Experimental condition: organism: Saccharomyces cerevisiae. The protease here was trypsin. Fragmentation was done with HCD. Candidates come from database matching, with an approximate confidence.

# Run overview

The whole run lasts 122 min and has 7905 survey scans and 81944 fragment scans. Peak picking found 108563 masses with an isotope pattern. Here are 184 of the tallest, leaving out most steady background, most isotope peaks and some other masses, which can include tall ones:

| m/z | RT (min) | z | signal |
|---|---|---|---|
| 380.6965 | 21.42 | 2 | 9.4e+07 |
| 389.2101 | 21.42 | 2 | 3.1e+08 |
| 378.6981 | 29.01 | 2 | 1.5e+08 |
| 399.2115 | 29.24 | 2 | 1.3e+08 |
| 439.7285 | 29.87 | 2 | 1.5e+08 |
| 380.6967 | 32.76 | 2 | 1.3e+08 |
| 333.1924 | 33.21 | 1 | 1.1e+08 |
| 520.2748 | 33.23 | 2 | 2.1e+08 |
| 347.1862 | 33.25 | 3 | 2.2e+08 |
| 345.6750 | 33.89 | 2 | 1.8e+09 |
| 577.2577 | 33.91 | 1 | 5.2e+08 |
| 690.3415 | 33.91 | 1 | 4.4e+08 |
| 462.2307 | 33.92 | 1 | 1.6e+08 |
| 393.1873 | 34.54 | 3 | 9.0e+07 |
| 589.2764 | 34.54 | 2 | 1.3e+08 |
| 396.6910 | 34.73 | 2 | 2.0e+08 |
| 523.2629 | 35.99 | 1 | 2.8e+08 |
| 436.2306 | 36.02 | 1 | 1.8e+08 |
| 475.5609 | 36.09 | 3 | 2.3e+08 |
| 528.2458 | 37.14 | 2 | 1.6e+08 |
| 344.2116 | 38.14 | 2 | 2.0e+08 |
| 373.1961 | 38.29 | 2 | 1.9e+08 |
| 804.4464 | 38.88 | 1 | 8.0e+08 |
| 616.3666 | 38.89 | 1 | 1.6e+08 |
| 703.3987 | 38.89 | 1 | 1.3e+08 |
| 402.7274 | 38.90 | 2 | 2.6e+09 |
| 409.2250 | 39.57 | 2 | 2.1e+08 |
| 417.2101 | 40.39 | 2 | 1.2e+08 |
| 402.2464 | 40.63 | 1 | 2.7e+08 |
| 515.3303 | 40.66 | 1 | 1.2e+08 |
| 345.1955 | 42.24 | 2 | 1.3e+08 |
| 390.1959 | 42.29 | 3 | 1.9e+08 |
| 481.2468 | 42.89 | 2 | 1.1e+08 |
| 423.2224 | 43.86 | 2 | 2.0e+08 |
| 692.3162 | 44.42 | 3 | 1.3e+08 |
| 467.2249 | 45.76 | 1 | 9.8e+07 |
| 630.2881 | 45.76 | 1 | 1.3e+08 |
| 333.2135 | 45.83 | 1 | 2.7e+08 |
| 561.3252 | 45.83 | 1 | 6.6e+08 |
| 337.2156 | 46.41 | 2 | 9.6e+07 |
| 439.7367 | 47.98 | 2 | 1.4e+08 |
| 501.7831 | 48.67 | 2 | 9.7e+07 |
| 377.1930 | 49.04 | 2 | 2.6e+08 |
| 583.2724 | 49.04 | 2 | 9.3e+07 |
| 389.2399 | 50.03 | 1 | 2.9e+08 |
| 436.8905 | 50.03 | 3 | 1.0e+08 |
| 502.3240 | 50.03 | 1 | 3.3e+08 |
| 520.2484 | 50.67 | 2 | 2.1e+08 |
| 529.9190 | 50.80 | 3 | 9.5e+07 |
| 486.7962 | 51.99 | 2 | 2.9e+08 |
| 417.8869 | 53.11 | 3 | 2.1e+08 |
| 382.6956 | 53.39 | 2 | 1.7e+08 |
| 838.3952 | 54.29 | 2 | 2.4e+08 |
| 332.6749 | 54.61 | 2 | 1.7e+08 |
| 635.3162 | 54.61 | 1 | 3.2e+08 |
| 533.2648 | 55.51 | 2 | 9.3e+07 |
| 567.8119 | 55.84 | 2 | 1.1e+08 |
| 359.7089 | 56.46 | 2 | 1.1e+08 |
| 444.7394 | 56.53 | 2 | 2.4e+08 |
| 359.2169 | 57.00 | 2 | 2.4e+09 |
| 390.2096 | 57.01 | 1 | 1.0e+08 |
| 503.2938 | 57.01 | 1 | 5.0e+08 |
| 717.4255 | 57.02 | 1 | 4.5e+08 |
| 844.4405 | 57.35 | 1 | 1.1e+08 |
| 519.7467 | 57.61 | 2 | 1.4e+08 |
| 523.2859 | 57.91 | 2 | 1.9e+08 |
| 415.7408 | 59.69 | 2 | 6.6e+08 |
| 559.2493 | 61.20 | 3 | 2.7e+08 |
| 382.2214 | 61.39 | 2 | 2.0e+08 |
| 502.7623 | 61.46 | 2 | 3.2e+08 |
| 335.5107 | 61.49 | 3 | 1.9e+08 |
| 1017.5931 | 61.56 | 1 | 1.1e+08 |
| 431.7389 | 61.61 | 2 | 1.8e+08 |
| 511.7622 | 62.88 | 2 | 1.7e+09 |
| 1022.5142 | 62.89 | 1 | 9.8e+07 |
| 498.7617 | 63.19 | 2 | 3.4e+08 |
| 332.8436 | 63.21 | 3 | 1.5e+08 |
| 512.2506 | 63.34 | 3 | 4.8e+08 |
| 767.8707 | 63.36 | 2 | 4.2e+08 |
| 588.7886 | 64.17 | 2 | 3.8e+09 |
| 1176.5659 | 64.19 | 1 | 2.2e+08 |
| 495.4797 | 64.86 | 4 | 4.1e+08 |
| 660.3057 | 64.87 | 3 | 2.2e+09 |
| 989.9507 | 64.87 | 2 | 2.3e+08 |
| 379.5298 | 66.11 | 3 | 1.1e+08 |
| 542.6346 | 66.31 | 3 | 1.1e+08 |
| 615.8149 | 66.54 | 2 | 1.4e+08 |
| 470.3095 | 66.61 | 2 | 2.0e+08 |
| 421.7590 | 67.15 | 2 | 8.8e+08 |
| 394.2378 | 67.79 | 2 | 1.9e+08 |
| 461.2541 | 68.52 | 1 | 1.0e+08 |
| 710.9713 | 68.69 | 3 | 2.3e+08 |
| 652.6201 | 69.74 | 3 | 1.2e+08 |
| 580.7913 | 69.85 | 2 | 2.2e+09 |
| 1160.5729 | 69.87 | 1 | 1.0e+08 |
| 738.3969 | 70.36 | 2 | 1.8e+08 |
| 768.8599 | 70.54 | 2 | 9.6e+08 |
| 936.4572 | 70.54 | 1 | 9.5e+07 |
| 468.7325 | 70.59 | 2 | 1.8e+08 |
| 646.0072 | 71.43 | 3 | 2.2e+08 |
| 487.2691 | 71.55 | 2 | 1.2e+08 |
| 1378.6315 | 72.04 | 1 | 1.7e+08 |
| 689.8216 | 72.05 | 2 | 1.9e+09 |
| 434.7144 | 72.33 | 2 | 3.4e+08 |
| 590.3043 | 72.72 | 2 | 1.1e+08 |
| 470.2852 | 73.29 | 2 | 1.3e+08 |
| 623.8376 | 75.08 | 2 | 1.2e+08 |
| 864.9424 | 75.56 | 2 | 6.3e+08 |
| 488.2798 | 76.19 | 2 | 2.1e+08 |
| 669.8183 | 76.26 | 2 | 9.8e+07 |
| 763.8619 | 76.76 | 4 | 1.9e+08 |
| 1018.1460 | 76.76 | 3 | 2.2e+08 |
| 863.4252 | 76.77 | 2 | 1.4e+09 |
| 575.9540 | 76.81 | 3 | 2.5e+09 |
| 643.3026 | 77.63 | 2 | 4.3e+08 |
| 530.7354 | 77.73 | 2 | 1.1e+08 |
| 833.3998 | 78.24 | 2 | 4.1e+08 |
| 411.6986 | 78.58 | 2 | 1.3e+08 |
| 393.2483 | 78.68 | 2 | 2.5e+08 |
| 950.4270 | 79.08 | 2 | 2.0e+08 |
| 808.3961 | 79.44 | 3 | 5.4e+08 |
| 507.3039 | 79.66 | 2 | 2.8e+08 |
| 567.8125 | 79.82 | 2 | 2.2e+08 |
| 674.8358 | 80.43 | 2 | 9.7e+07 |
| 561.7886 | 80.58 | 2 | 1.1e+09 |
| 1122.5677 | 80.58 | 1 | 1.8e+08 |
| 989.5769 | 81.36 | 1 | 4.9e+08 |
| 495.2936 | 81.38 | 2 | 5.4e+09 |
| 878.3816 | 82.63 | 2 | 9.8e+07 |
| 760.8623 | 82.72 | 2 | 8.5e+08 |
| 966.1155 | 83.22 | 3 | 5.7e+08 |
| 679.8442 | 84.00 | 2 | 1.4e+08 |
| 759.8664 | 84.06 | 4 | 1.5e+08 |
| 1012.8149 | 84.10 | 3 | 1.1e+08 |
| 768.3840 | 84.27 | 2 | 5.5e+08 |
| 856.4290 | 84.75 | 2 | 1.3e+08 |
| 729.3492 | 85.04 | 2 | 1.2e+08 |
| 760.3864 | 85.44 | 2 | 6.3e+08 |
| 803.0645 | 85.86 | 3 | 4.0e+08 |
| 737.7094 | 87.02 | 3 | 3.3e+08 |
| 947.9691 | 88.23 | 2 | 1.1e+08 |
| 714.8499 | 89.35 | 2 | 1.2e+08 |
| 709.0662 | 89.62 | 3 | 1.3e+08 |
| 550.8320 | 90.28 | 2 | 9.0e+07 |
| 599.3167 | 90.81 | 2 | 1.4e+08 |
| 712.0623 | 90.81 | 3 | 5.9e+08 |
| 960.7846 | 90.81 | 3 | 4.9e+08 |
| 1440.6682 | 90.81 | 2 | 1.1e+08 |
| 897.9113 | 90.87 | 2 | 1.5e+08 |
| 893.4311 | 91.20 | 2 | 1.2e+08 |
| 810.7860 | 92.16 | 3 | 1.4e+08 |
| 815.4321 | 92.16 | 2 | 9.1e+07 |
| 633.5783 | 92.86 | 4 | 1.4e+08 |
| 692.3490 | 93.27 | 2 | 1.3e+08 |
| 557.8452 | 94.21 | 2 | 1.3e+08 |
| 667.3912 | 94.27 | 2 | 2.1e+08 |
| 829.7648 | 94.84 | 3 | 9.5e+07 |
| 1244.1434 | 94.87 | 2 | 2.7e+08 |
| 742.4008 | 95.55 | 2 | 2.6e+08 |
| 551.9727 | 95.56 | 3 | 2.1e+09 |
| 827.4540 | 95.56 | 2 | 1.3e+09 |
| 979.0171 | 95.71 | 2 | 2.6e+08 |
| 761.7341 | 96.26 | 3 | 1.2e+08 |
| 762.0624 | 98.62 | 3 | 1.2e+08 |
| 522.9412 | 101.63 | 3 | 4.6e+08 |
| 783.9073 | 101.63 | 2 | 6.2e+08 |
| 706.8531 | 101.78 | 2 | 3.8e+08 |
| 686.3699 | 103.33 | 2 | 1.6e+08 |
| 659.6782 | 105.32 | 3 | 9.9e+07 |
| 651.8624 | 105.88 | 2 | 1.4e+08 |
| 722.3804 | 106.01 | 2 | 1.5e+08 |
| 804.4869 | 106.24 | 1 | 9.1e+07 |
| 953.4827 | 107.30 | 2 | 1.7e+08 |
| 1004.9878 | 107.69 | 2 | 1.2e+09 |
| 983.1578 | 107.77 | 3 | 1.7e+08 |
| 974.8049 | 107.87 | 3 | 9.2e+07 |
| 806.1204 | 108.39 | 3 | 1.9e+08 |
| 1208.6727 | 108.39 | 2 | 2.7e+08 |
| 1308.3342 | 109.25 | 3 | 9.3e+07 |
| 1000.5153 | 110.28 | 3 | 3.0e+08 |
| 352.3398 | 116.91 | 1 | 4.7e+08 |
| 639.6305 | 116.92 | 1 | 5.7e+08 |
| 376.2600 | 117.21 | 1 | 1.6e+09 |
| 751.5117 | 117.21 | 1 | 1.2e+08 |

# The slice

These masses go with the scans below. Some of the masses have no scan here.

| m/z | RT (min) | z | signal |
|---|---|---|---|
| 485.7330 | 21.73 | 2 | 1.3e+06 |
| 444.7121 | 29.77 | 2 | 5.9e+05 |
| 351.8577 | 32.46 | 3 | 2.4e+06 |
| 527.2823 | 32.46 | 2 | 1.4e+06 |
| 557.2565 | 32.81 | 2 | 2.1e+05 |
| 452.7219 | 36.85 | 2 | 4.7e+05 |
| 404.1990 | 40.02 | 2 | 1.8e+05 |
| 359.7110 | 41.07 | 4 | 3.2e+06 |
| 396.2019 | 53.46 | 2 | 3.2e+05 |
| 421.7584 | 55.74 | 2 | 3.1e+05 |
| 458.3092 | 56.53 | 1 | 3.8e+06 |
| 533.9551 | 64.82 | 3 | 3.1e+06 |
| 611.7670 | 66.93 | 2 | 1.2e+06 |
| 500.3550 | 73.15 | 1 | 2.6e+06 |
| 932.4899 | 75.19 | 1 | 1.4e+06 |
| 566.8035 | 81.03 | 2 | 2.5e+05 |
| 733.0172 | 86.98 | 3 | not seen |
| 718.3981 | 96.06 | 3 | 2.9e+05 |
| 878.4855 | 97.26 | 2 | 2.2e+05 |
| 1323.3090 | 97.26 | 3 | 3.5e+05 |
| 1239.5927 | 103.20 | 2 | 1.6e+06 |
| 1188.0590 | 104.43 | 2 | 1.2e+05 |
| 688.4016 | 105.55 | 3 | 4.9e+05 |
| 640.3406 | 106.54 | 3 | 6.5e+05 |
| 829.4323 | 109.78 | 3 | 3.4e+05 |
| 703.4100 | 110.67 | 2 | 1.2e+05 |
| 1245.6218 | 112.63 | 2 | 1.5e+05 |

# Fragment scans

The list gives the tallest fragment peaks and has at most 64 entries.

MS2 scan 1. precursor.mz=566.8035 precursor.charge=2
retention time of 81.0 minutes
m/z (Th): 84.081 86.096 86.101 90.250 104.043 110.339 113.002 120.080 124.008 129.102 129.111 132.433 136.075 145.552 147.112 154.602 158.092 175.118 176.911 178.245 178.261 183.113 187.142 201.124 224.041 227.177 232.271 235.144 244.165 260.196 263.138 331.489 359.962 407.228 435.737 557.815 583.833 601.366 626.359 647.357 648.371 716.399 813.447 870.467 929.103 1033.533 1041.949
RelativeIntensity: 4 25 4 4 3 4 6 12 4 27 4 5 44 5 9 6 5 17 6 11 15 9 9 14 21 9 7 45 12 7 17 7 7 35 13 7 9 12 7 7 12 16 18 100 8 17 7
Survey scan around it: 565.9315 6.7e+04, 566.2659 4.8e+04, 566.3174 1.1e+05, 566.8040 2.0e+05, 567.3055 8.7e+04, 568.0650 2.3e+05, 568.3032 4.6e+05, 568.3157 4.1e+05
Fragment annotation: 86.10 -> L/I immonium, 136.08 -> Y immonium, 158.09 -> y1-NH3+, 175.12 -> y1+, 227.18 -> int(IL), 235.14 -> a2+, 263.14 -> b2+, 407.23 -> y7++, 435.74 -> y8++, 601.37 -> y5+, 716.40 -> y6+, 813.45 -> y7+, 870.47 -> y8+, 1033.53 -> y9+
Suggested sequence: VYGPDEILAR (confident)

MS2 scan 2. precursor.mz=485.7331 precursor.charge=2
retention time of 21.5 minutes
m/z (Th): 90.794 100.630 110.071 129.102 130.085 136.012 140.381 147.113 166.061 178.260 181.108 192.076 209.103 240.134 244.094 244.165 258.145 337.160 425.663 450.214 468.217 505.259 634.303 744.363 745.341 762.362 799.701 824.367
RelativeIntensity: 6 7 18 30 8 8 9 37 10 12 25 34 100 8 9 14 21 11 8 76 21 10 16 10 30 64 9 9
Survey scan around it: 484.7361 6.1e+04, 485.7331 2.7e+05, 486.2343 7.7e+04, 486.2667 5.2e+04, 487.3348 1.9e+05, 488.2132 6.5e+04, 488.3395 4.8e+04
Fragment annotation: 110.07 -> H immonium, 129.10 -> y1-H2O+, 130.09 -> y1-NH3+, 147.11 -> y1+, 181.11 -> a2+, 209.10 -> b2+, 258.15 -> y2-H2O+, 337.16 -> b3+, 450.21 -> y7++, 505.26 -> y4+, 634.30 -> y5+, 745.34 -> y6-NH3+, 762.36 -> y6+
Suggested sequence: AHQEQTEK (confident)

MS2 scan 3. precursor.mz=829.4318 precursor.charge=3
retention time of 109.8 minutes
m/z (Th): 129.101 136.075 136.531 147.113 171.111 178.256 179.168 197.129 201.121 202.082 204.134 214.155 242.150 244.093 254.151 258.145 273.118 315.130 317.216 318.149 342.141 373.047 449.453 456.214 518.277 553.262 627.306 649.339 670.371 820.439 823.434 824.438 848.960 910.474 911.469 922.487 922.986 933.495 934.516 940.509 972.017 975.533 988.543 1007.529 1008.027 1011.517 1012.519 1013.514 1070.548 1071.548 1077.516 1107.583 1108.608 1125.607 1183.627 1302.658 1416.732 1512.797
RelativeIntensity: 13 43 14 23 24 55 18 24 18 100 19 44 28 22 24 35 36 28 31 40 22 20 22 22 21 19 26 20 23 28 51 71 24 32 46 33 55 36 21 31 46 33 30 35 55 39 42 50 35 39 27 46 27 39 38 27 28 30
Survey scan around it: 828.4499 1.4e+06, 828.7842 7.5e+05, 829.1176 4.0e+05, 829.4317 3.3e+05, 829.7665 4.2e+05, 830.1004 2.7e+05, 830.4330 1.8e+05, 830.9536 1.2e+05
Fragment annotation: 129.10 -> y1-H2O+, 147.11 -> y1+, 202.08 -> b2+, 258.15 -> y2-H2O+, 273.12 -> b3+, 318.15 -> int(AVM[Oxidation]), 342.14 -> b4-H2O+, 456.21 -> b5-NH3+, 518.28 -> y4+, 823.43 -> prec-H2O+++, 848.96 -> y15++, 922.49 -> y16++, 922.99 -> y16++ M+1, 933.50 -> y8+, 972.02 -> y17++, 975.53 -> y18-CH4SO++, 1007.53 -> y18++, 1008.03 -> y18++ M+1, 1070.55 -> y9+, 1071.55 -> y9+ M+1, 1107.58 -> y20++, 1183.63 -> y10+, 1416.73 -> b14+, 1512.80 -> y13+
Suggested sequence: SNASLAVM[Oxidation]LASEILHTSNILEEK (confident)

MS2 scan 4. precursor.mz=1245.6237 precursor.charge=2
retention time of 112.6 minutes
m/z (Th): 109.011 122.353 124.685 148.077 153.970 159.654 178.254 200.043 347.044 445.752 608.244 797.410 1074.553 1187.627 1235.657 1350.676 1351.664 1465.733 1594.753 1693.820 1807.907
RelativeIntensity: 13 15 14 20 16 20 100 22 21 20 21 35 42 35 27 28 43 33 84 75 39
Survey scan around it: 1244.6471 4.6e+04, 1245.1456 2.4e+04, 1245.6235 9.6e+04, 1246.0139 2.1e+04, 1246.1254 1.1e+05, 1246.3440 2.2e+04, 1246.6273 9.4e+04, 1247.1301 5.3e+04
Fragment annotation: 797.41 -> b8+, 1074.55 -> y9+, 1187.63 -> y10+, 1350.68 -> y11+, 1465.73 -> y12+, 1594.75 -> y13+, 1693.82 -> y14+
Suggested sequence: AAGQLDQLVEDYINDELEIVSR (fairly confident)

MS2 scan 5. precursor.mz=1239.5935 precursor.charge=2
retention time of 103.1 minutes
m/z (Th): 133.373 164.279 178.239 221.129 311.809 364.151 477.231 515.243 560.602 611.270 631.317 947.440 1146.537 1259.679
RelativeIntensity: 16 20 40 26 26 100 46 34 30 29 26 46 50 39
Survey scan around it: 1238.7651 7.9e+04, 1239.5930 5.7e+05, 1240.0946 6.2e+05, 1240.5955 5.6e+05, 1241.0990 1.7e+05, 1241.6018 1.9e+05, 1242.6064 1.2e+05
Fragment annotation: 221.13 -> a2+, 364.15 -> b3+, 477.23 -> b4+, 947.44 -> y10+, 1146.54 -> y12+
Suggested sequence: TFDLQSDANNILAQGEKDAAATAN (tentative)

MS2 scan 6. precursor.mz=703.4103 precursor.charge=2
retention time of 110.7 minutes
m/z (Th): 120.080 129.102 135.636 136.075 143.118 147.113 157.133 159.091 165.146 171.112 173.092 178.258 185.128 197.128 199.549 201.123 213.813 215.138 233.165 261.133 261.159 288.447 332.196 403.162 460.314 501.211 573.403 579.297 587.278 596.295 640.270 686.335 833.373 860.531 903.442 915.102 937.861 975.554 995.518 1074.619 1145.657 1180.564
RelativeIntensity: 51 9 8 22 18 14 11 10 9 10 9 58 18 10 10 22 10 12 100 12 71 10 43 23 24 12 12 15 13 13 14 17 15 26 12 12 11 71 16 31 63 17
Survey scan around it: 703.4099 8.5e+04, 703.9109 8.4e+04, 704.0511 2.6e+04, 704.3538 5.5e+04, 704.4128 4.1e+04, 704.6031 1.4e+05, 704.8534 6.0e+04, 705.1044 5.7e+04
Fragment annotation: 120.08 -> F immonium, 129.10 -> y1-H2O+, 143.12 -> int(AV-CO), 147.11 -> y1+, 157.13 -> int(LA-CO), 171.11 -> int(AV), 185.13 -> int(LA), 201.12 -> int(IS), 233.17 -> a2+, 261.16 -> b2+, 332.20 -> b3+, 403.16 -> int(DC[+71.0371]L), 460.31 -> y4+, 573.40 -> y5+, 860.53 -> y7+, 975.55 -> y8+, 1074.62 -> y9+, 1145.66 -> y10+
Suggested sequence: FLAVDC[+71.0371]LISILK (fairly confident)

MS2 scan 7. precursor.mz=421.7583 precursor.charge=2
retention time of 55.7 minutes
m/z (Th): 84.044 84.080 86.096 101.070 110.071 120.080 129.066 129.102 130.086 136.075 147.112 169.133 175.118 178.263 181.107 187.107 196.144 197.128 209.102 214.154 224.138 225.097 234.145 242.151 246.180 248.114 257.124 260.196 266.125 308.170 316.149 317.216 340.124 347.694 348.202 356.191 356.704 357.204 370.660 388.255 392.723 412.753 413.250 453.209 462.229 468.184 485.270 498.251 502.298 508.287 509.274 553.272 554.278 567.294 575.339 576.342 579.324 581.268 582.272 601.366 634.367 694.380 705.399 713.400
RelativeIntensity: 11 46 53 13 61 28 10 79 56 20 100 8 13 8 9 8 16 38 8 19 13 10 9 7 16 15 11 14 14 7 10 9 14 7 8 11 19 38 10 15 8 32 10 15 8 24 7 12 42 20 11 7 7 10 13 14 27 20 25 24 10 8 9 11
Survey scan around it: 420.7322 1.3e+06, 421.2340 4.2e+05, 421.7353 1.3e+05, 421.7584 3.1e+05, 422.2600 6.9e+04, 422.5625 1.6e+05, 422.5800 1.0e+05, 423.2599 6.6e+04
Fragment annotation: 84.04 -> Q-NH3 immonium, 84.08 -> K-NH3 immonium, 86.10 -> L/I immonium, 101.07 -> a1+, 129.10 -> y1-H2O+, 130.09 -> y1-NH3+, 147.11 -> y1+, 214.15 -> a2+, 224.14 -> b2-H2O+, 242.15 -> b2+, 246.18 -> y2+, 257.12 -> int(NAA), 317.22 -> y3+, 356.19 -> int(VNAA), 388.26 -> y4+, 412.75 -> prec-H2O++, 413.25 -> prec-NH3++, 485.27 -> y5-NH3+, 502.30 -> y5+, 508.29 -> b5-H2O+, 509.27 -> b5-NH3+, 579.32 -> b6-H2O+, 601.37 -> y6+
Suggested sequence: QLVNAAVK (confident)

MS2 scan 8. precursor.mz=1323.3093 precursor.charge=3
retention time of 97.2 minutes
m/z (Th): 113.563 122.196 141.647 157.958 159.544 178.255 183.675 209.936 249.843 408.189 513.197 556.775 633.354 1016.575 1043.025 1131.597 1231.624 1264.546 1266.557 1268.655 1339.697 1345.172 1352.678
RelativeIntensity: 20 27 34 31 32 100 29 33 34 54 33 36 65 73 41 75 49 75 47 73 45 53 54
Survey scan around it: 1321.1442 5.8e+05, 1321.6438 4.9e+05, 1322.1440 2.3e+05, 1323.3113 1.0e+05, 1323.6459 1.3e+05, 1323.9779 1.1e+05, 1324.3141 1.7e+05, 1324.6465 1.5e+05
Fragment annotation: 408.19 -> int(PFY), 633.35 -> y6+, 1016.58 -> y10+, 1131.60 -> y11+, 1264.55 -> b13+, 1268.66 -> y12+, 1339.70 -> y13+, 1352.68 -> y25++
Suggested sequence: YPTAGSSANSEAQPFYVNSPYGINLAHN[Deamidated]GNLVNTASLK (tentative)

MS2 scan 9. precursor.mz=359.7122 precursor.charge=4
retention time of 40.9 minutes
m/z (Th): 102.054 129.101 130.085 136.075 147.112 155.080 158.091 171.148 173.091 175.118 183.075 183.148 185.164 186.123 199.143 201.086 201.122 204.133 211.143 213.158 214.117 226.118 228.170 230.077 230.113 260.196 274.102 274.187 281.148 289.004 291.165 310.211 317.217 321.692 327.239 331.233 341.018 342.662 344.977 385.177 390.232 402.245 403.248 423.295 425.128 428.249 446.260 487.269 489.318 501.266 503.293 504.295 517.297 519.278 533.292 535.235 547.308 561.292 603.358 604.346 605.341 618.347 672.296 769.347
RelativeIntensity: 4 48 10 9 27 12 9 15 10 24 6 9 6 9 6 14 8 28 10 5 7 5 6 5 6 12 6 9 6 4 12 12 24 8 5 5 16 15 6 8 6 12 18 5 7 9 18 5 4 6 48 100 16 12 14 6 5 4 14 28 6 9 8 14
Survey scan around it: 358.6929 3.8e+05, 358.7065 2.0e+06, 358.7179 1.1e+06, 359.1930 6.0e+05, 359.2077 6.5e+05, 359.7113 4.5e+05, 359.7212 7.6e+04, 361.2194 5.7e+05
Fragment annotation: 102.05 -> E immonium, 129.10 -> y1-H2O+, 130.09 -> y1-NH3+, 147.11 -> y1+, 211.14 -> b2-NH3+, 228.17 -> b2+, 291.17 -> y3+, 310.21 -> b3-NH3+, 327.24 -> b3+, 385.18 -> y7++, 423.30 -> b4-NH3+, 535.24 -> y5+, 672.30 -> y6+, 769.35 -> y7+
Suggested sequence: KVVIVKPHDEGSK (fairly confident)

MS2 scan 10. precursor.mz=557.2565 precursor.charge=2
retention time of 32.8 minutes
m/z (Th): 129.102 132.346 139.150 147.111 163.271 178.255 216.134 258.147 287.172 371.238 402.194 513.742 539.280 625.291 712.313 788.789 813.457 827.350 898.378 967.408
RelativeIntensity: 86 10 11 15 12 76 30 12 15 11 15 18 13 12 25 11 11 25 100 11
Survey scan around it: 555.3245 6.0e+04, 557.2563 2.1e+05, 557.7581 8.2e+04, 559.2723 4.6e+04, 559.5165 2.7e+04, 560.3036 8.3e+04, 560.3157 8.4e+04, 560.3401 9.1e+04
Fragment annotation: 129.10 -> y1-H2O+, 147.11 -> y1+, 216.13 -> b2+, 258.15 -> y2-H2O+, 287.17 -> b3+, 402.19 -> b4+, 513.74 -> y9++, 625.29 -> y5+, 712.31 -> y6+, 827.35 -> y7+, 898.38 -> y8+, 967.41 -> b9+
Suggested sequence: SKADSGYEEK (confident)

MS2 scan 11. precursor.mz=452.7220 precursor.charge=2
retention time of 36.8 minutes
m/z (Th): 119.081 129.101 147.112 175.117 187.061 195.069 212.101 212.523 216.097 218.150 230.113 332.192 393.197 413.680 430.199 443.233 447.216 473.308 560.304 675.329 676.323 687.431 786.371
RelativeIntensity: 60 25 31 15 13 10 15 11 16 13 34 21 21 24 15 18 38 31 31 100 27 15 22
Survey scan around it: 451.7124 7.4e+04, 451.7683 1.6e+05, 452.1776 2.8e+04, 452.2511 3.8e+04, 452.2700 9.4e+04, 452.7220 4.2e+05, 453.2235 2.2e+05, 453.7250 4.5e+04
Fragment annotation: 129.10 -> y1-H2O+, 147.11 -> y1+, 212.10 -> b2-H2O+, 218.15 -> y2+, 230.11 -> b2+, 332.19 -> y3+, 393.20 -> y7-H2O++, 447.22 -> y4+, 560.30 -> y5+, 675.33 -> y6+
Suggested sequence: TQDIDNAK (confident)

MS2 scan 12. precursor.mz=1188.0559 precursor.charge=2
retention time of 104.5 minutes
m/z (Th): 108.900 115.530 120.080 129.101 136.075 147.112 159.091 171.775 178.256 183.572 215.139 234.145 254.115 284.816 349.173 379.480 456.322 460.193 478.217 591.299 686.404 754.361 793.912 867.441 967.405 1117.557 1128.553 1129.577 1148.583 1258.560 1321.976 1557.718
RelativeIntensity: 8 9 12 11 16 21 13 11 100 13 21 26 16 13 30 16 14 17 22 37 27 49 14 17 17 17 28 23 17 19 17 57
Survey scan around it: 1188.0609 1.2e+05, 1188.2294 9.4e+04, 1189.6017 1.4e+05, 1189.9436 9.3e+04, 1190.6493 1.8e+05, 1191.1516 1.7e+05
Fragment annotation: 120.08 -> F immonium, 129.10 -> y1-H2O+, 136.08 -> Y immonium, 147.11 -> y1+, 159.09 -> W immonium, 234.15 -> y2+, 349.17 -> y3+, 478.22 -> y4+, 591.30 -> y5+, 754.36 -> y6+, 867.44 -> y7+, 1128.55 -> y9+, 1557.72 -> y12+
Suggested sequence: ATSSGVDTVWNENFLYLEDSK (fairly confident)

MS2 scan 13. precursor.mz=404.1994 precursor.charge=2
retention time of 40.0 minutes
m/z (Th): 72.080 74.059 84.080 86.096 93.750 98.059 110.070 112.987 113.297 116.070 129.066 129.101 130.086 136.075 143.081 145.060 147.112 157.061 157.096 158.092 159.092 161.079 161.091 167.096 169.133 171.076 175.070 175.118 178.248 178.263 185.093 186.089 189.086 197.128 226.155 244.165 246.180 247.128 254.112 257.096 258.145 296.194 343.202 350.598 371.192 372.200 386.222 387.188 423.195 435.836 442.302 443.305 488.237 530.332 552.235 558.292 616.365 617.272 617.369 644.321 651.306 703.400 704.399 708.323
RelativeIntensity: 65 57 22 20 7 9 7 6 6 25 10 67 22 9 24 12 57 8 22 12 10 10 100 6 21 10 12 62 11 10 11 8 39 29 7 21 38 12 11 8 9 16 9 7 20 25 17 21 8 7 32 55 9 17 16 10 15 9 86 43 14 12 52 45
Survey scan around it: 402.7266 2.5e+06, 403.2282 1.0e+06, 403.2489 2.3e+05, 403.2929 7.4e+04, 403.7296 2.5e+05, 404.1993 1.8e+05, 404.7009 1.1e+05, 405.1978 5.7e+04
Fragment annotation: 72.08 -> V immonium, 84.08 -> K-NH3 immonium, 129.10 -> a2+, 130.09 -> y1-NH3+, 147.11 -> y1+, 157.10 -> b2+, 258.15 -> y2-H2O+, 372.20 -> prec-CH4SO++, 423.20 -> y3+, 488.24 -> y4-CH4SO+, 552.24 -> y4+, 644.32 -> y6-CH4SO+, 651.31 -> y5+, 708.32 -> y6+
Suggested sequence: VGVEM[Oxidation]EK (confident)

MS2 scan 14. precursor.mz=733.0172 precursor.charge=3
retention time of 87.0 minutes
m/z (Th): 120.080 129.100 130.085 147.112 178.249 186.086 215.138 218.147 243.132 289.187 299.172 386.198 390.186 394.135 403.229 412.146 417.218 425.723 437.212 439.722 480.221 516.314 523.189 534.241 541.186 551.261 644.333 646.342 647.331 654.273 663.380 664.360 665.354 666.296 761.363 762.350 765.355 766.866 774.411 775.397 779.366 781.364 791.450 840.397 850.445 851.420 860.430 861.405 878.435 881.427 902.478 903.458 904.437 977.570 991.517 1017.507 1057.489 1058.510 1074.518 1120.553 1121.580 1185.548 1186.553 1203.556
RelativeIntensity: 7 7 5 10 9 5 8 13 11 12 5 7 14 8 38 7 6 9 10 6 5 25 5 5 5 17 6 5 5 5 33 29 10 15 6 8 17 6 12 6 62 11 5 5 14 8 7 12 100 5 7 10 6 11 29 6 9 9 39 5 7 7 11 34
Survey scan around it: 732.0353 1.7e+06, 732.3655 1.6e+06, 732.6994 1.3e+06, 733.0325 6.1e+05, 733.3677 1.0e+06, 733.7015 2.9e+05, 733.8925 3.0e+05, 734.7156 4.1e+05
Fragment annotation: 129.10 -> y1-H2O+, 130.09 -> y1-NH3+, 147.11 -> y1+, 218.15 -> y2+, 299.17 -> y7-H2O++, 761.36 -> b9-H2O+, 762.35 -> b9-NH3+, 779.37 -> b9+, 860.43 -> b10-H2O+, 861.41 -> b10-NH3+, 878.44 -> b10+, 904.44 -> y10+
Suggested sequence: SPQPAPGSGVTAENSSDAAASPAK (tentative)

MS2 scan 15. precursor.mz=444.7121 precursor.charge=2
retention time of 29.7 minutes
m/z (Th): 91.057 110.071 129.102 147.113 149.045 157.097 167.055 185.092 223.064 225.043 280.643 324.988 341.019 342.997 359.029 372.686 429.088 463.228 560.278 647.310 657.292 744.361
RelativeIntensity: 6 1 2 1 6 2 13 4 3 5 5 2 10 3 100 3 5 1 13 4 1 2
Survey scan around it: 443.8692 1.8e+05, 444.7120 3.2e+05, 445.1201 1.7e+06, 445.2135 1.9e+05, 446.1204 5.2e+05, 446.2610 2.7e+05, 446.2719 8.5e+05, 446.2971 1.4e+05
Fragment annotation: 280.64 -> y5++, 372.69 -> y7++, 463.23 -> y4+, 560.28 -> y5+, 647.31 -> y6+, 744.36 -> y7+
Suggested sequence: GSPSPSSNR (fairly confident)

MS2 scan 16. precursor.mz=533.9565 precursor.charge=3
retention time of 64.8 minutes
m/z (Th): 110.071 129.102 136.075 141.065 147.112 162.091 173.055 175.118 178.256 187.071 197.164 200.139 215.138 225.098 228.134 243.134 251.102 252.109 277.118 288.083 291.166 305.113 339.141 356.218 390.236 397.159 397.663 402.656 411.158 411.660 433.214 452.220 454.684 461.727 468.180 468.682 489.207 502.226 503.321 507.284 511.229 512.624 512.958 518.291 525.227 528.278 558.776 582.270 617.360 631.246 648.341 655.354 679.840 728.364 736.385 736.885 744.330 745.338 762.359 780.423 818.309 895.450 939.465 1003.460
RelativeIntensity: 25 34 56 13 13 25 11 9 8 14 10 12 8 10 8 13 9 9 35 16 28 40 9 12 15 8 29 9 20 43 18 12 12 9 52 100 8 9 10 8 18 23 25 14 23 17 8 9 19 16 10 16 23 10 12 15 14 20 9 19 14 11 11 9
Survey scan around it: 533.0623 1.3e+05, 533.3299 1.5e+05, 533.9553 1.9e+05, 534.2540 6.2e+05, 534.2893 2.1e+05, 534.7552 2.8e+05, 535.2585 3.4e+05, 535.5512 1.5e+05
Fragment annotation: 110.07 -> H immonium, 175.12 -> y1+, 356.22 -> b6++, 512.62 -> prec-CH4SO+++, 512.96 -> prec-CH4SO+++ M+1, 518.29 -> y4+, 528.28 -> prec-NH3+++, 558.78 -> y9++, 655.35 -> y5+, 679.84 -> y11++, 736.39 -> y12++, 736.89 -> y12++ M+1, 939.47 -> y8-CH4SO+, 1003.46 -> y8+
Suggested sequence: KLELINSM[Oxidation]HETIR (fairly confident)

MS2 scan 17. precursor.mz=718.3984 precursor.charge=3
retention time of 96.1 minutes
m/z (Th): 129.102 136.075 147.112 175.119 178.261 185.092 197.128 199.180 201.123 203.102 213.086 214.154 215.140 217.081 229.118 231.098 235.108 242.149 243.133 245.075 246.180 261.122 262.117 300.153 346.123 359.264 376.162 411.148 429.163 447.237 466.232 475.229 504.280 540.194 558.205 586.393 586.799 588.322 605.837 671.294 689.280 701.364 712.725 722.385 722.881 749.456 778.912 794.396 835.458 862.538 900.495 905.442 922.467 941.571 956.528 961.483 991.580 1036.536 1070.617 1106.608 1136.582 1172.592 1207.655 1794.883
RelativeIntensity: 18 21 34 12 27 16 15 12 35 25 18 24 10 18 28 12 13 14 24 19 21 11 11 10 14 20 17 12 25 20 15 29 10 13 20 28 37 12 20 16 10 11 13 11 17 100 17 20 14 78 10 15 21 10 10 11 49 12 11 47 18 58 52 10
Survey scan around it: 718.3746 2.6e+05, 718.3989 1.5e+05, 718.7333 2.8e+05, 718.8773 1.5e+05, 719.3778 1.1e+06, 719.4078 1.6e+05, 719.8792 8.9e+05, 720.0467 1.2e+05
Fragment annotation: 129.10 -> y1-H2O+, 147.11 -> y1+, 214.15 -> a2+, 242.15 -> b2+, 586.80 -> y10++, 712.73 -> prec-NH3+++, 722.39 -> y13++, 722.88 -> y13++ M+1, 778.91 -> y14++, 835.46 -> y15++, 956.53 -> y17++, 961.48 -> y8+, 1172.59 -> y10+
Suggested sequence: QILEILSALPNDQKENVTK (fairly confident)

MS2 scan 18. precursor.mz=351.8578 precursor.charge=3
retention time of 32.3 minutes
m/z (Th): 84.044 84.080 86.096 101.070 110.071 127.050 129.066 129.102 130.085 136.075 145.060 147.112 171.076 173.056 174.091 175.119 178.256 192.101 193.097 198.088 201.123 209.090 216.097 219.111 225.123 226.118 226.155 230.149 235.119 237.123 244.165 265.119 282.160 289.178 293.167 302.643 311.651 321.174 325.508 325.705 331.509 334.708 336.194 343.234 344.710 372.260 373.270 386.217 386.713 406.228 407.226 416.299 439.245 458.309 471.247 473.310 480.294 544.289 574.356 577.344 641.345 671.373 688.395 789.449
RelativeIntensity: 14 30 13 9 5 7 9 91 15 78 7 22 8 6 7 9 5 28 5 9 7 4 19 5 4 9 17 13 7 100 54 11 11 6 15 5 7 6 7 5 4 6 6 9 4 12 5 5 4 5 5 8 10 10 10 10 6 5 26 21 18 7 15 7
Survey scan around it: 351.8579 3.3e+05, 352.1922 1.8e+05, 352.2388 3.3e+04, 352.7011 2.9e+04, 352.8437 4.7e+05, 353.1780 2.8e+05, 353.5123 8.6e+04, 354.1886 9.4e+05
Fragment annotation: 84.08 -> K-NH3 immonium, 129.10 -> y1-H2O+, 130.09 -> y1-NH3+, 136.08 -> Y immonium, 147.11 -> y1+, 198.09 -> int(TN-H2O), 216.10 -> int(TN), 226.16 -> y2-H2O+, 230.15 -> int(TK), 237.12 -> a2+, 244.17 -> y2+, 265.12 -> b2+, 336.19 -> y6-NH3++, 344.71 -> y6++, 372.26 -> y3+, 386.22 -> y7-H2O++, 386.71 -> y7-NH3++, 473.31 -> y4+, 574.36 -> y5+, 671.37 -> y6-NH3+, 688.40 -> y6+, 789.45 -> y7+
Suggested sequence: TYTNTTKPK (confident)

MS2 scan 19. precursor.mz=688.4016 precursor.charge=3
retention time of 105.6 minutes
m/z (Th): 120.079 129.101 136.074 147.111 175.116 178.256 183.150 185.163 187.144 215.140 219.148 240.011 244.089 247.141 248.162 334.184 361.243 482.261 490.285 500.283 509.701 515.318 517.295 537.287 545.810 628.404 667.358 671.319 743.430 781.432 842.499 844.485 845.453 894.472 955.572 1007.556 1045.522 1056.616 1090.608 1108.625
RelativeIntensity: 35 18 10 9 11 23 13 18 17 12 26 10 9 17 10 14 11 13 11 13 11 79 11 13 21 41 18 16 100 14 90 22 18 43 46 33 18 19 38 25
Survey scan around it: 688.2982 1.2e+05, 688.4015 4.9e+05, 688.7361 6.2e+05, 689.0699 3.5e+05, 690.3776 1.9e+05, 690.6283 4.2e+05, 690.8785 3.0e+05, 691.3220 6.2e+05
Fragment annotation: 120.08 -> F immonium, 129.10 -> y1-H2O+, 147.11 -> y1+, 187.14 -> int(LT-CO), 215.14 -> int(LT), 219.15 -> a2+, 247.14 -> b2+, 248.16 -> y2+, 334.18 -> b6++, 361.24 -> y3+, 515.32 -> y5+, 545.81 -> b10-H2O++, 628.40 -> y6+, 667.36 -> b6+, 743.43 -> y7+, 842.50 -> y8+, 894.47 -> b8+, 955.57 -> y9+, 1007.56 -> b9+, 1056.62 -> y10+, 1090.61 -> b10-H2O+, 1108.63 -> b10+
Suggested sequence: VFSPHVLNLTLVDLPGITK (confident)

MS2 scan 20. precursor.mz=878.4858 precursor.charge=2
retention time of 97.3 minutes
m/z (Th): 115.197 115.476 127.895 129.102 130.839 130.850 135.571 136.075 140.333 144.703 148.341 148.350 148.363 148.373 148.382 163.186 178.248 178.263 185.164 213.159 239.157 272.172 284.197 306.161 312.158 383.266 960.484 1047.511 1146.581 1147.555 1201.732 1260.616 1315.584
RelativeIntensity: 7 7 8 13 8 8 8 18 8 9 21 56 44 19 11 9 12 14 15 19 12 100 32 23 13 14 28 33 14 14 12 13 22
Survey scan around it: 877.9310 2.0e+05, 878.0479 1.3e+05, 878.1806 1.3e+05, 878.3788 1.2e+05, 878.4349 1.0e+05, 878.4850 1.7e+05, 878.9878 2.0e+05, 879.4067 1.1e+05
Fragment annotation: 136.08 -> Y immonium, 185.16 -> a2+, 213.16 -> b2+, 272.17 -> y2+, 284.20 -> b3+, 312.16 -> int(VDP), 383.27 -> b4+, 960.48 -> y8+, 1047.51 -> y9+, 1146.58 -> y10+, 1260.62 -> y11+
Suggested sequence: LVAVLNVSPVYDVDPR (confident)

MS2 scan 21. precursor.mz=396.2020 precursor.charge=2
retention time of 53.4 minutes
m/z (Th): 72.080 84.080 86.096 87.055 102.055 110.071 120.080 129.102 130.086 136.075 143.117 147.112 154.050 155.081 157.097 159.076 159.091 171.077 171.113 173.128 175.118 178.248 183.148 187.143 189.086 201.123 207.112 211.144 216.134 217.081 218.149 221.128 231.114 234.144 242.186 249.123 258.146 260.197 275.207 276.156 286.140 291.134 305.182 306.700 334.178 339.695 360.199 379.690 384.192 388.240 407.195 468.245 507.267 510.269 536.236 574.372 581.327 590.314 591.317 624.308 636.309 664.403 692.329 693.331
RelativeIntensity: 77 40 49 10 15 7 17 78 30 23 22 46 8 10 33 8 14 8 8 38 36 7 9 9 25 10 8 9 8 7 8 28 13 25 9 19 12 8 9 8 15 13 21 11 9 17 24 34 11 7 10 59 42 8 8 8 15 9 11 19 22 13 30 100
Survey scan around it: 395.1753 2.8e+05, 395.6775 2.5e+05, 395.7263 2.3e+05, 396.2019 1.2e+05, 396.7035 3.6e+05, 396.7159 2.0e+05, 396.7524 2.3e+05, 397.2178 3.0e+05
Relative to scan 13, the neutral mass is about 15.99 Da lighter. Recurring here: that scan's b2+ and y1+. Moved by the same mass: scan 13's y3+ to 407.20, y4+ to 536.24, y6+ to 692.33.
Fragment annotation: 72.08 -> V immonium, 84.08 -> K-NH3 immonium, 102.06 -> E immonium, 129.10 -> a2+, 130.09 -> y1-NH3+, 147.11 -> y1+, 157.10 -> b2+, 258.15 -> y2-H2O+, 276.16 -> y2+, 286.14 -> int(GVE), 407.20 -> y3+, 536.24 -> y4+, 692.33 -> y6+
Suggested sequence: VGVEMEK (confident)

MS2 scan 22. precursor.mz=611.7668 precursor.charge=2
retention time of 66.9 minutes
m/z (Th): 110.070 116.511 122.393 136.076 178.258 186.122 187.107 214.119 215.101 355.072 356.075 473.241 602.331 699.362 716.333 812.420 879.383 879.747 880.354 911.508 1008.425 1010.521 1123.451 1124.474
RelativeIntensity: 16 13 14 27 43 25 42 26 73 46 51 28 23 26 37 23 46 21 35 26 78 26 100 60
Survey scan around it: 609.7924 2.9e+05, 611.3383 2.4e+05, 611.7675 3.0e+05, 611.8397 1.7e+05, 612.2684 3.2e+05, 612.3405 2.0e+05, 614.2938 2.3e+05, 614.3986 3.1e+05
Fragment annotation: 136.08 -> Y immonium, 187.11 -> a2+, 215.10 -> b2+, 473.24 -> y3+, 879.38 -> y6+, 1008.43 -> y7+, 1123.45 -> y8+
Suggested sequence: VDEYDQYYK (confident)

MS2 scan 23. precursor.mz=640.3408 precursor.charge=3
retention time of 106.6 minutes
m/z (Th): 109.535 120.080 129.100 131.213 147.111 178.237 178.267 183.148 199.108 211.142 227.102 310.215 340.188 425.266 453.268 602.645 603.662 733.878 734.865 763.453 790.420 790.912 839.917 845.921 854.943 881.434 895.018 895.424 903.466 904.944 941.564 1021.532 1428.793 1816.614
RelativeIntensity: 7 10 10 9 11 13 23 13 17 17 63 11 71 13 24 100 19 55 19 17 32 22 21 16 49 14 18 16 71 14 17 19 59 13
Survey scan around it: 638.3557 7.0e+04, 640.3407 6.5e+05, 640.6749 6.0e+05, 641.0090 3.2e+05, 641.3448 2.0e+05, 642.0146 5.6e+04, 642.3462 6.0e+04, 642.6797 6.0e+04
Fragment annotation: no ion series assigned
Suggested sequence: no peptide assigned

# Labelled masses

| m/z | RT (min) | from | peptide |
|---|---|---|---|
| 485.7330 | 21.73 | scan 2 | AHQEQTEK |
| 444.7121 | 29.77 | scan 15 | GSPSPSSNR |
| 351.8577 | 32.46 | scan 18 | TYTNTTKPK |
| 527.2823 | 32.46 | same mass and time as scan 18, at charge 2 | TYTNTTKPK |
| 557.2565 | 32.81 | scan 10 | SKADSGYEEK |
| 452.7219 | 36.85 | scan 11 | TQDIDNAK |
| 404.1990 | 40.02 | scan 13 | VGVEM[Oxidation]EK |
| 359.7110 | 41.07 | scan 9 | KVVIVKPHDEGSK |
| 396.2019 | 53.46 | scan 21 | VGVEMEK |
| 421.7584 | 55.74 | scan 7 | QLVNAAVK |
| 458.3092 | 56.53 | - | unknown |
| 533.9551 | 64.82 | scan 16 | KLELINSM[Oxidation]HETIR |
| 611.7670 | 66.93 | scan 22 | VDEYDQYYK |
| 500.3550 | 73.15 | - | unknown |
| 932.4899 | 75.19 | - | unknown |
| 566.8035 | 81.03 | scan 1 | VYGPDEILAR |
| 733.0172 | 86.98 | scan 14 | SPQPAPGSGVTAENSSDAAASPAK (only a guess) |
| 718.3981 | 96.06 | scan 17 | QILEILSALPNDQKENVTK |
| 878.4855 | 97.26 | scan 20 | LVAVLNVSPVYDVDPR |
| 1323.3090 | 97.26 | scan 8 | YPTAGSSANSEAQPFYVNSPYGINLAHN[Deamidated]GNLVNTASLK (uncertain) |
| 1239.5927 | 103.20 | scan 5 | TFDLQSDANNILAQGEKDAAATAN (uncertain) |
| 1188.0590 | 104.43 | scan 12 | ATSSGVDTVWNENFLYLEDSK |
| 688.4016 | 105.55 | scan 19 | VFSPHVLNLTLVDLPGITK |
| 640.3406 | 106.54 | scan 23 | unknown |
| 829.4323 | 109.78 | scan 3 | SNASLAVM[Oxidation]LASEILHTSNILEEK |
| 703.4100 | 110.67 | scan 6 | FLAVDC[+71.0371]LISILK |
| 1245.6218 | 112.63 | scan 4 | AAGQLDQLVEDYINDELEIVSR |